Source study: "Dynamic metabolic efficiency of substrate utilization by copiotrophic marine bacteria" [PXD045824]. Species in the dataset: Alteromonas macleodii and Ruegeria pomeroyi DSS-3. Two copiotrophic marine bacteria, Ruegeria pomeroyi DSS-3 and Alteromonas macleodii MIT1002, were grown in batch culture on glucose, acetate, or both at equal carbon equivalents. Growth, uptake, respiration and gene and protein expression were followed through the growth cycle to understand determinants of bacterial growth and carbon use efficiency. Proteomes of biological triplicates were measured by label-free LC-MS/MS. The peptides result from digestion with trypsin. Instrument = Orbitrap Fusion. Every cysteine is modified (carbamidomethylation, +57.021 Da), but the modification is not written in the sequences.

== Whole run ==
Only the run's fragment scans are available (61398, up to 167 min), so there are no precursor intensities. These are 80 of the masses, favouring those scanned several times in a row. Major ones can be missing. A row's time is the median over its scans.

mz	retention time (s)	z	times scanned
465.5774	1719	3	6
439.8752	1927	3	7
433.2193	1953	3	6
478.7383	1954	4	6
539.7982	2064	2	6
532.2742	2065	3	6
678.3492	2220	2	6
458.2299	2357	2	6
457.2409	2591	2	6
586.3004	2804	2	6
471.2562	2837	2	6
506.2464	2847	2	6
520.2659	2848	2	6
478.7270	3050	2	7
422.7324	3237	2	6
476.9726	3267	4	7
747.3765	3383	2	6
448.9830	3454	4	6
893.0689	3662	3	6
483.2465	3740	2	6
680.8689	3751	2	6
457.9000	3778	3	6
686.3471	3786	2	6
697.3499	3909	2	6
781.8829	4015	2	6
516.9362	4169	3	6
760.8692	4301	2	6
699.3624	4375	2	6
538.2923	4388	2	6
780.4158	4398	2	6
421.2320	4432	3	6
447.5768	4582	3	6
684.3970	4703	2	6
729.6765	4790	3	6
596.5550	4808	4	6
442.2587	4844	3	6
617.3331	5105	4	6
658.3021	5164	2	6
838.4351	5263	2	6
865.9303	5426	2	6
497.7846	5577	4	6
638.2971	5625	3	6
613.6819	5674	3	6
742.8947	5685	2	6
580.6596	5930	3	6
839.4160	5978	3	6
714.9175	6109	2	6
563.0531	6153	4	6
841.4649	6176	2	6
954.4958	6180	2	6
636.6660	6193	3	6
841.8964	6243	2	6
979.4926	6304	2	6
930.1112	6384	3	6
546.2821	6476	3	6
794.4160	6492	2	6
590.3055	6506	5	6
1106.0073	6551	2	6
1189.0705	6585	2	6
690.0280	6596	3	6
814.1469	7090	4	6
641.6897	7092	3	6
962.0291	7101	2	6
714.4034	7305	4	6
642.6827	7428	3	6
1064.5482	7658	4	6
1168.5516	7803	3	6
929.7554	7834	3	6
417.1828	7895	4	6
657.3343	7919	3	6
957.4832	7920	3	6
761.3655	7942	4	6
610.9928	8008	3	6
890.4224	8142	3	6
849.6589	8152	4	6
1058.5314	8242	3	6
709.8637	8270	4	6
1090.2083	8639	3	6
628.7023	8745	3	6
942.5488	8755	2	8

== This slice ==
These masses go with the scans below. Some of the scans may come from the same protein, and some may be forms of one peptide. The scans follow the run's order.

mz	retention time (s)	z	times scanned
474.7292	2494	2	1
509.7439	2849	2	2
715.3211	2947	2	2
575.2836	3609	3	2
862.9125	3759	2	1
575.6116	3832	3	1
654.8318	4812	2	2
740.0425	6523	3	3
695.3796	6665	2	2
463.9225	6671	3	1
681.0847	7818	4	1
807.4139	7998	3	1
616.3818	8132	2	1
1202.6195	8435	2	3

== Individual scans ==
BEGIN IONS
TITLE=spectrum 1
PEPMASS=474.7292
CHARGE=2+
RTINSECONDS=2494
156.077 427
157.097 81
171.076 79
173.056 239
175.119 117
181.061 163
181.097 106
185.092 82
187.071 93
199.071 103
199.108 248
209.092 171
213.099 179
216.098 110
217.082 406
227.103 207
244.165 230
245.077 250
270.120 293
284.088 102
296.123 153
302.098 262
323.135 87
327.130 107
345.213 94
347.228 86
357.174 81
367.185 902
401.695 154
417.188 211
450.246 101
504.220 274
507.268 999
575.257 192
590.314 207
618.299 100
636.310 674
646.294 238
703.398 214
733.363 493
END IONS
Candidate peptides:
1. AGSPEGGAFR | 99%
Source protein: Uncharacterized protein (SPO1802, Q5LSG6)
Explained peaks:
  507.268 y5
  367.185 y7²⁺
  636.310 y6
  733.363 y7
  401.695 y8-H2O²⁺
  175.119 y1
  216.098 b3
  450.246 y4
  618.299 y6-H2O

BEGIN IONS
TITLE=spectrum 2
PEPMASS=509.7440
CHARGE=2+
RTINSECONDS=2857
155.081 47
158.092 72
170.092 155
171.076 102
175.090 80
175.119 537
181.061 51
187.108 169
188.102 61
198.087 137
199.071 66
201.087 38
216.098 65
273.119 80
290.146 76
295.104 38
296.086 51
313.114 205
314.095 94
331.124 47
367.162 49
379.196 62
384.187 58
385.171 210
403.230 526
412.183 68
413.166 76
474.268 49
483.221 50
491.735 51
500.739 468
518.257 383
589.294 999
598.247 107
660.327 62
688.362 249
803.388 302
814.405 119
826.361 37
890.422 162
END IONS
Candidate peptides:
1. QSDVADLDR | 99%
Source protein: Uncharacterized protein (SPO3632, Q5LMD2)
Explained peaks:
  589.294 y5
  175.119 y1
  403.230 y3
  500.739 precursor-H2O²⁺
  518.257 y4
  803.388 y7
  688.362 y6
  313.114 b3-H2O
  890.422 y8
  198.087 b2-H2O
  598.247 b6-H2O
  314.095 b3-NH3
  273.119 y2-NH3
  290.146 y2
  413.166 b4-NH3
  158.092 y1-NH3
  412.183 b4-H2O
  199.071 b2-NH3
  216.098 b2
  188.102 a2
  483.221 b5-H2O
  331.124 b3
  826.361 b8-H2O

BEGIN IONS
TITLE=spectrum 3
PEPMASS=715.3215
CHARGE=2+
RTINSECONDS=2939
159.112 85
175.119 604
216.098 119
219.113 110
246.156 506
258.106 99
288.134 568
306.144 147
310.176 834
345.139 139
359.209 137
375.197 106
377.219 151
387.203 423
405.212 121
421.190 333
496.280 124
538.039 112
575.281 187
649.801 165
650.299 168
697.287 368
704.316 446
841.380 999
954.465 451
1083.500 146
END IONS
Candidate peptides:
1. MSQELHEAEEAR | 99%
Source protein: Uncharacterized protein (SPO3632, Q5LMD2)
Explained peaks:
  841.380 y7
  175.119 y1
  246.156 y2
  954.465 y8
  704.316 y6
  421.190 y7²⁺
  575.281 y5
  650.299 y11²⁺ iso1
  649.801 y11²⁺
  1083.500 y9
  345.139 internal-SQE
  216.098 internal-SQ
  375.197 y3
  258.106 internal-QE

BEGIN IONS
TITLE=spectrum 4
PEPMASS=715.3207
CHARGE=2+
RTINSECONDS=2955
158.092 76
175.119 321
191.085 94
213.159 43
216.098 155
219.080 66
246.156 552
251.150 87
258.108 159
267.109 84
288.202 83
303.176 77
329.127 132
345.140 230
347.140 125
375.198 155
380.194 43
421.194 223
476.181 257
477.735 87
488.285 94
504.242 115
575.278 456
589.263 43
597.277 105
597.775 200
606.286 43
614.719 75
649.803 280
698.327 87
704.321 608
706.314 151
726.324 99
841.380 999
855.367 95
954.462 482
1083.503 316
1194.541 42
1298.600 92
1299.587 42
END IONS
Same precursor as scan 3 and at about the same time. Recurring here: that scan's y3, y5, y6, y7, y7²⁺, y8, y9 and y11²⁺.
Candidate peptides:
1. MSQELHEAEEAR | 99%
Source protein: Uncharacterized protein (SPO3632, Q5LMD2)
Explained peaks:
  841.380 y7
  704.321 y6
  246.156 y2
  954.462 y8
  575.278 y5
  175.119 y1
  1083.503 y9
  649.803 y11²⁺
  476.181 b4
  345.140 internal-SQE
  421.194 y7²⁺
  597.775 y10-NH3²⁺
  258.108 internal-QE
  375.198 y3
  216.098 internal-SQ
  706.314 precursor-H2O²⁺
  329.127 b3-H2O
  347.140 b3
  504.242 y4
  597.277 y10-H2O²⁺
  726.324 b6
  855.367 b7
  191.085 a2
  1298.600 y11
  698.327 a6
  477.735 y8²⁺
  251.150 internal-LH
  267.109 internal-HE
  158.092 y1-NH3
  219.080 b2
  380.194 internal-ELH
  589.263 b5
  606.286 y10²⁺
  1194.541 y10-NH3

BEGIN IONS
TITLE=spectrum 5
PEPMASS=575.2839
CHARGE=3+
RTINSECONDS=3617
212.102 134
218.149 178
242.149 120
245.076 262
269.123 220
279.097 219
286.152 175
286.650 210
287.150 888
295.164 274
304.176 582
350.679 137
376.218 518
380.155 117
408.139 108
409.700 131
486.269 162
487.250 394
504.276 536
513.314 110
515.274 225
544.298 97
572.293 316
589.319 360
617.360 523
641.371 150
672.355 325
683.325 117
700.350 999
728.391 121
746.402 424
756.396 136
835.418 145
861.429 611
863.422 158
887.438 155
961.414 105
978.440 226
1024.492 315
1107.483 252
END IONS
Candidate peptides:
1. FRPNGQYDEIQASAK | 99%
Source protein: NADH ubiquinone oxidoreductase, putative (SPO3772, Q5LLZ2)
Explained peaks:
  700.350 b6
  287.150 b2-NH3
  861.429 y8
  304.176 b2
  504.276 y5
  617.360 y6
  376.218 y4
  746.402 y7
  487.250 y5-NH3
  672.355 a6
  572.293 b5
  1024.492 y9
  245.076 internal-DE
  1107.483 b9
  978.440 b8
  515.274 b4
  269.123 internal-PNG
  279.097 internal-YD
  286.650 b5²⁺
  218.149 y2
  486.269 y5-H2O
  863.422 b7
  835.418 a7
  350.679 b6²⁺
  212.102 internal-PN
  728.391 y7-H2O
  242.149 internal-IQ
  683.325 b6-NH3
  408.139 internal-YDE
  961.414 b8-NH3
  544.298 a5

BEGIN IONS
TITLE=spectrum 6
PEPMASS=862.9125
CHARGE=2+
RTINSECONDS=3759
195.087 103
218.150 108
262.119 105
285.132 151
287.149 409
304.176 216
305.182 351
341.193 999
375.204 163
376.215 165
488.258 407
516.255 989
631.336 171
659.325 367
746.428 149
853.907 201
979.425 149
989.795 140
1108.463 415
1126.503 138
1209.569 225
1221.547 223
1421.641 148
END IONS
Compared with scan 5, the neutral mass is about 0.98 Da heavier. The peaks in common include that scan's b2, y2 and y4. Shifted by that mass: scan 5's b4 to 516.255, b8 to 979.425, b9 to 1108.463.
Candidate peptides:
1. FRPN[Deamidated]GQYDEIQASAK | 99%
Source protein: NADH ubiquinone oxidoreductase, putative (SPO3772, Q5LLZ2)
Explained peaks:
  516.255 b4
  1108.463 b9
  287.149 b2-NH3
  488.258 a4
  305.182 y3
  1209.569 y11
  1221.547 b10
  304.176 b2
  853.907 precursor-H2O²⁺
  376.215 y4
  979.425 b8
  1421.641 y13
  218.150 y2

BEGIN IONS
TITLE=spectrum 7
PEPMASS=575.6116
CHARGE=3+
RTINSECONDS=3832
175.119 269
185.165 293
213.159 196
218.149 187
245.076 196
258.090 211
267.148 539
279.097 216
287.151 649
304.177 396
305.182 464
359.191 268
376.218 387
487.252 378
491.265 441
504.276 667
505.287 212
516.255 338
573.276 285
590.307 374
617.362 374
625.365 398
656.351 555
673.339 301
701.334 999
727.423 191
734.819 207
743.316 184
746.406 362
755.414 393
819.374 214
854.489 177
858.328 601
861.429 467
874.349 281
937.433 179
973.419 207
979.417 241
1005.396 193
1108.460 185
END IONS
The same neutral mass as scan 6, in a different charge state. Recurring here: that scan's b2, b4, b8, b9, y2, y3 and y4.
Candidate peptides:
1. FRPN[Deamidated]GQYDEIQASAK | 98%
Source protein: NADH ubiquinone oxidoreductase, putative (SPO3772, Q5LLZ2)
Explained peaks:
  701.334 b6
  504.276 y5
  287.151 b2-NH3
  861.429 y8
  305.182 y3
  304.177 b2
  376.218 y4
  487.252 y5-NH3
  617.362 y6
  746.406 y7
  516.255 b4
  673.339 a6
  573.276 b5
  359.191 y4-NH3
  979.417 b8
  279.097 internal-YD
  245.076 internal-DE
  218.149 y2
  1108.460 b9

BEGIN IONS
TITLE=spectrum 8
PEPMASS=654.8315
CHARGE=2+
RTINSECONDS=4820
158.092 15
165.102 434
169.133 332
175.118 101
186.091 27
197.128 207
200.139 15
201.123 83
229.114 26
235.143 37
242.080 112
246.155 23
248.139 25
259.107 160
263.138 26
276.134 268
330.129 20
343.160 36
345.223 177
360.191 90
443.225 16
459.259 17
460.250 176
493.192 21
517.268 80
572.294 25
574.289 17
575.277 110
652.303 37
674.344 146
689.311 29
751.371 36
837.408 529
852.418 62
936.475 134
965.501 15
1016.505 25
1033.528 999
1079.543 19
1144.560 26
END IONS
Candidate peptides:
1. FQPVYVDDVAR | 99%
Source protein: NADH ubiquinone oxidoreductase, putative (SPO3772, Q5LLZ2)
Explained peaks:
  1033.528 y9
  837.408 y7
  169.133 internal-PV-CO
  276.134 b2
  197.128 internal-PV
  345.223 y3
  460.250 y4
  259.107 b2-NH3
  674.344 y6
  936.475 y8
  575.277 y5
  175.118 y1
  360.191 internal-PVY
  517.268 y9²⁺
  235.143 internal-VY-CO
  689.311 internal-PVYVDD
  1144.560 y10-NH3
  263.138 internal-VY
  1016.505 y9-NH3
  572.294 y10-H2O²⁺
  248.139 a2
  246.155 y2
  493.192 internal-YVDD
  330.129 internal-VDD
  574.289 internal-PVYVD
  459.259 internal-PVYV
  443.225 y4-NH3
  158.092 y1-NH3
Likely co-fragmented peptide: DINLTVYQGER [z=2] - b3 343.160, y5 652.303, y6 751.371, y7 852.418, y8 965.501, y9 1079.543

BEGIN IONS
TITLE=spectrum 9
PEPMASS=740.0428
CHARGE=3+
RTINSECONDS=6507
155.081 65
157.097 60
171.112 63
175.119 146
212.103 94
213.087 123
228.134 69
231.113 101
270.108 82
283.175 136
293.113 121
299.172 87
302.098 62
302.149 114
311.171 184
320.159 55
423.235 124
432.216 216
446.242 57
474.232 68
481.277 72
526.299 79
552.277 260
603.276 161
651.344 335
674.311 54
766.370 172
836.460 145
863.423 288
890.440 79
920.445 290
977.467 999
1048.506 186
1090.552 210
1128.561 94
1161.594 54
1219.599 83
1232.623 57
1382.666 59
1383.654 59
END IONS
Candidate peptides:
1. GVLGQAPGGVYELGGPDVETFR | 99%
Source protein: NADH ubiquinone oxidoreductase, putative (SPO3772, Q5LLZ2)
Explained peaks:
  977.467 y9
  651.344 y5
  920.445 y8
  863.423 y7
  552.277 y4
  432.216 y7²⁺
  1090.552 y10
  311.171 internal-PGGV
  766.370 y6
  603.276 internal-PGGVYE
  175.119 y1
  836.460 b10
  423.235 y3
  213.087 internal-PD
  293.113 internal-YE
  212.103 internal-PGG
  1128.561 b12
  299.172 internal-LGQ
  1219.599 y11
  270.108 internal-GPD
  526.299 b6
  228.134 internal-LGG
  474.232 internal-PGGVY
  155.081 internal-PG
  171.112 internal-LG
  157.097 b2
  1382.666 y12
Likely co-fragmented peptide: FTALASGEVDMLAR [z=2] - b3 320.159, y8 890.440, y10 1048.506, y11 1161.594, y12 1232.623

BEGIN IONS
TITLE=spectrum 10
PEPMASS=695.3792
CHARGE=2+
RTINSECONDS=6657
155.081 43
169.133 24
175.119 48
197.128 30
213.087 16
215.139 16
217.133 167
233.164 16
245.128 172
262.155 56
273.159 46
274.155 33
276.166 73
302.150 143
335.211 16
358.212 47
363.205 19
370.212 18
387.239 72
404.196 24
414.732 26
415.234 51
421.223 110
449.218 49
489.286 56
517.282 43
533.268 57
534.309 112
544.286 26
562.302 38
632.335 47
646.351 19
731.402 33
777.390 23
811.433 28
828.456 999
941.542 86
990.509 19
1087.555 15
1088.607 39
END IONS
Candidate peptides:
1. FGPFLPVVGAETR | 98%
Source protein: NADH ubiquinone oxidoreductase, putative (SPO3772, Q5LLZ2)
Explained peaks:
  828.456 y8
  245.128 internal-PF
  217.133 internal-PF-CO
  302.150 b3
  534.309 a5
  421.223 a4
  941.542 y9
  276.166 y2
  533.268 y5
  415.234 internal-GPFL
  449.218 b4
  175.119 y1
  632.335 y6
  358.212 internal-PFL
  155.081 internal-GP
  1088.607 y10
  562.302 b5
  731.402 y7
  274.155 a3
  197.128 internal-PV
  811.433 y8-NH3
  414.732 y8²⁺
  544.286 b5-H2O
  169.133 internal-PV-CO

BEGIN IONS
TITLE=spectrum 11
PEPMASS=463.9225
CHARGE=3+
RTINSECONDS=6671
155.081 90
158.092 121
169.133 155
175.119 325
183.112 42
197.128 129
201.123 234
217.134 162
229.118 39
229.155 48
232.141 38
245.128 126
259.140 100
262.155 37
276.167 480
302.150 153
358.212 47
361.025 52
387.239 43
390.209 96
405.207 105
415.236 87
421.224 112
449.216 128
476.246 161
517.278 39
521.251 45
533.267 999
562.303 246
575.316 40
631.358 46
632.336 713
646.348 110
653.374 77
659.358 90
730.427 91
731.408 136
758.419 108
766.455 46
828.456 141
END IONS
The same neutral mass as scan 10, at another charge and at about the same time. Recurring here: that scan's b4, b5, y1, y2, y5, y6, y7 and y8.
Candidate peptides:
1. FGPFLPVVGAETR | 98%
Source protein: NADH ubiquinone oxidoreductase, putative (SPO3772, Q5LLZ2)
Explained peaks:
  533.267 y5
  632.336 y6
  276.167 y2
  175.119 y1
  562.303 b5
  217.134 internal-PF-CO
  476.246 y4
  169.133 internal-PV-CO
  302.150 b3
  828.456 y8
  731.408 y7
  197.128 internal-PV
  449.216 b4
  245.128 internal-PF
  158.092 y1-NH3
  421.224 a4
  758.419 b7
  405.207 y3
  259.140 y2-NH3
  730.427 a7
  659.358 b6
  155.081 internal-GP
  415.236 internal-GPFL
  358.212 internal-PFL
  631.358 a6

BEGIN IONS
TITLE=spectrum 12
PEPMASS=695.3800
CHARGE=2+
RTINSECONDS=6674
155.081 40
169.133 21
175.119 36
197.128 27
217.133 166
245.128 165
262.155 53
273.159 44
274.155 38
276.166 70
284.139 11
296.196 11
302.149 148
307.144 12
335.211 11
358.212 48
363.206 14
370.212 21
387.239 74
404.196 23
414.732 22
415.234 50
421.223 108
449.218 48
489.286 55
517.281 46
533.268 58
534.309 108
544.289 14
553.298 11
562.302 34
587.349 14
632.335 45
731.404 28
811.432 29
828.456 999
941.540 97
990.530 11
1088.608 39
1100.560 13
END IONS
The same neutral mass as scan 11, in a different charge state and at about the same time. The peaks in common include scan 11's b4, b5, y1, y2, y5, y6, y7 and y8.
Candidate peptides:
1. FGPFLPVVGAETR | 95%
Source protein: NADH ubiquinone oxidoreductase, putative (SPO3772, Q5LLZ2)
Explained peaks:
  828.456 y8
  217.133 internal-PF-CO
  245.128 internal-PF
  302.149 b3
  421.223 a4
  534.309 a5
  941.540 y9
  276.166 y2
  533.268 y5
  415.234 internal-GPFL
  449.218 b4
  358.212 internal-PFL
  632.335 y6
  155.081 internal-GP
  1088.608 y10
  274.155 a3
  175.119 y1
  562.302 b5
  811.432 y8-NH3
  731.404 y7
  197.128 internal-PV
  414.732 y8²⁺
  169.133 internal-PV-CO
  544.289 b5-H2O
  284.139 b3-H2O
  553.298 internal-PVVGAE
  296.196 internal-PVV

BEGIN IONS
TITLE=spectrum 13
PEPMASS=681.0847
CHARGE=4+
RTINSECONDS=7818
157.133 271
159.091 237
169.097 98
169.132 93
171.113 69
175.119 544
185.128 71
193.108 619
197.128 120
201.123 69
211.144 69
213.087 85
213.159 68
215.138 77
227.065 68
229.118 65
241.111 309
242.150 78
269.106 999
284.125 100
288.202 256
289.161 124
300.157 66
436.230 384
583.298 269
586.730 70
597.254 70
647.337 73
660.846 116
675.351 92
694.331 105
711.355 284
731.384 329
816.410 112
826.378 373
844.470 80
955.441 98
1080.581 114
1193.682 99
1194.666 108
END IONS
Candidate peptides:
1. HMPDAMILRPSVIFGTEDQFFNR | 90%
Source protein: NADH ubiquinone oxidoreductase, putative (SPO3772, Q5LLZ2)
Explained peaks:
  269.106 b2
  175.119 y1
  436.230 y3
  826.378 y6
  731.384 b13²⁺
  241.111 a2
  711.355 y5
  583.298 y4
  289.161 y2
  694.331 y5-NH3
  284.125 internal-PDA
  213.087 internal-PD
  213.159 internal-VI

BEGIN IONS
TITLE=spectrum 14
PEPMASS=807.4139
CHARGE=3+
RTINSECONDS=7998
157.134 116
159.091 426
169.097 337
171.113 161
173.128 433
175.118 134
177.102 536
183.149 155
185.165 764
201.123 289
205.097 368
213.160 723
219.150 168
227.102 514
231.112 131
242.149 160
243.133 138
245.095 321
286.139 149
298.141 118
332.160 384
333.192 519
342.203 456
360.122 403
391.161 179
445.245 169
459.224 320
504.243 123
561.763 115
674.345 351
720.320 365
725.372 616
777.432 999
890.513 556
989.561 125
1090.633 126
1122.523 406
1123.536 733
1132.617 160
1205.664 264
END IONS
Candidate peptides:
1. GFADLGIAPEPM[Oxidation]DTVLPAYLWK | 90%
Source protein: NADH ubiquinone oxidoreductase, putative (SPO3772, Q5LLZ2)
Explained peaks:
  777.432 y6
  725.372 y12²⁺
  890.513 y7
  177.102 a2
  333.192 y2
  159.091 imm. W
  360.122 internal-PM[Oxidation]D
  332.160 internal-PAY
  205.097 b2
  674.345 b7
  1205.664 y10
  391.161 b4
  445.245 internal-LPAY
  242.149 internal-GIA
  286.139 internal-DLG
  1090.633 y9
  504.243 b5
  298.141 internal-APE

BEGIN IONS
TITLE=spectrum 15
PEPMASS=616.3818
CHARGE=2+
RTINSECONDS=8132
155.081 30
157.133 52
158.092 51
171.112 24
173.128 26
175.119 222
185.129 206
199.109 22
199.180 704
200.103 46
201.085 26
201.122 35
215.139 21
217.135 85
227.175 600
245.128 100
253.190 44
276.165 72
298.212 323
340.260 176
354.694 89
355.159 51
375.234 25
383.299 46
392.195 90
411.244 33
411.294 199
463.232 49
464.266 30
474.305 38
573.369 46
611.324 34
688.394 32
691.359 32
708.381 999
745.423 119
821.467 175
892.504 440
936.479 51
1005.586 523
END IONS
Candidate peptides:
1. IIIALPFFAAR | 99%
Source protein: NADH ubiquinone oxidoreductase, putative (SPO3772, Q5LLZ2)
Explained peaks:
  708.381 y6
  199.180 a2
  227.175 b2
  1005.586 y9
  892.504 y8
  298.212 internal-IIA
  175.119 y1
  185.129 internal-IA
  411.294 b4
  340.260 b3
  821.467 y7
  245.128 internal-PF
  392.195 internal-PFF
  354.694 y6²⁺
  217.135 internal-PF-CO
  157.133 internal-IA-CO
  158.092 y1-NH3
  463.232 internal-PFFA
  383.299 a4
  611.324 y5
  691.359 y6-NH3
  464.266 y4

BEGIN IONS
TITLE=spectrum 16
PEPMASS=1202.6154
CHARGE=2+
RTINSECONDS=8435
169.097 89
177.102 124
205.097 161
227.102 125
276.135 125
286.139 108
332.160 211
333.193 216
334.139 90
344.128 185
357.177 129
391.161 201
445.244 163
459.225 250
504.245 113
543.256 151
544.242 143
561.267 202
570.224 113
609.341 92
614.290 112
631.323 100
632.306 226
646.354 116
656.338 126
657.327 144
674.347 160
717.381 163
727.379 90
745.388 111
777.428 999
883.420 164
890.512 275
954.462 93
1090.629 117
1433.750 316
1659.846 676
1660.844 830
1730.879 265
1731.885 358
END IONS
Against scan 14, the neutral mass is about 16.00 Da lighter. The peaks in common include scan 14's b2, b4, b5, b7, y2, y6, y7 and y9. Moved by the same mass, divided by the ion's charge: that scan's y12²⁺ to 717.381.
Candidate peptides:
1. GFADLGIAPEPMDTVLPAYLWK | 99%
Source protein: NADH ubiquinone oxidoreductase, putative (SPO3772, Q5LLZ2)
Explained peaks:
  777.428 y6
  1660.844 y14 iso1
  1659.846 y14
  1731.885 y15 iso1
  1433.750 y12
  890.512 y7
  1730.879 y15
  333.193 y2
  332.160 internal-PAY
  561.267 b6
  391.161 b4
  344.128 internal-PMD
  445.244 internal-LPAY
  717.381 y12²⁺
  205.097 b2
  674.347 b7
  543.256 b6-H2O
  657.327 internal-PMDTVL
  544.242 internal-PMDTV
  357.177 internal-ADLG
  656.338 b7-H2O
  276.135 b3
  227.102 internal-PE
  177.102 a2
  1090.629 y9
  646.354 a7
  570.224 internal-PEPMD
  504.245 b5
  745.388 b8
  286.139 internal-DLG
  631.323 internal-PAYLW
  609.341 y4
  334.139 internal-FAD
  727.379 b8-H2O
  169.097 internal-AP

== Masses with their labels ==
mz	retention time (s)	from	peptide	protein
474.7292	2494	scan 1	AGSPEGGAFR	Uncharacterized protein (Q5LSG6)
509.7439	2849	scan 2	QSDVADLDR	Uncharacterized protein (Q5LMD2)
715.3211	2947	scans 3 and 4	MSQELHEAEEAR	Uncharacterized protein (Q5LMD2)
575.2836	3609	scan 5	FRPNGQYDEIQASAK	NADH ubiquinone oxidoreductase, putative (Q5LLZ2)
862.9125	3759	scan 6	FRPN[Deamidated]GQYDEIQASAK	NADH ubiquinone oxidoreductase, putative (Q5LLZ2)
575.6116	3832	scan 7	FRPN[Deamidated]GQYDEIQASAK	NADH ubiquinone oxidoreductase, putative (Q5LLZ2)
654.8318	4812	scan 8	FQPVYVDDVAR	NADH ubiquinone oxidoreductase, putative (Q5LLZ2)
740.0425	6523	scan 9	GVLGQAPGGVYELGGPDVETFR	NADH ubiquinone oxidoreductase, putative (Q5LLZ2)
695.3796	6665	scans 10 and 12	FGPFLPVVGAETR	NADH ubiquinone oxidoreductase, putative (Q5LLZ2)
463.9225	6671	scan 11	FGPFLPVVGAETR	NADH ubiquinone oxidoreductase, putative (Q5LLZ2)
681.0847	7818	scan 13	HMPDAMILRPSVIFGTEDQFFNR	NADH ubiquinone oxidoreductase, putative (Q5LLZ2)
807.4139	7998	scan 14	GFADLGIAPEPM[Oxidation]DTVLPAYLWK	NADH ubiquinone oxidoreductase, putative (Q5LLZ2)
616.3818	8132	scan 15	IIIALPFFAAR	NADH ubiquinone oxidoreductase, putative (Q5LLZ2)
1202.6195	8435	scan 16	GFADLGIAPEPMDTVLPAYLWK	NADH ubiquinone oxidoreductase, putative (Q5LLZ2)

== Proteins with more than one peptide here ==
- Scans 2, 3 and 4: 2 peptides of Uncharacterized protein (SPO3632, Q5LMD2). These scans cover residues 36-56 of its 103 residues.
- Scans 5, 6, 7, 8, 9, 10, 11, 12, 13, 14, 15 and 16: 7 peptides of NADH ubiquinone oxidoreductase, putative (SPO3772, Q5LLZ2). These scans cover residues 142-164, 171-194, 199-220, 235-245 and 287-323 of its 327 residues.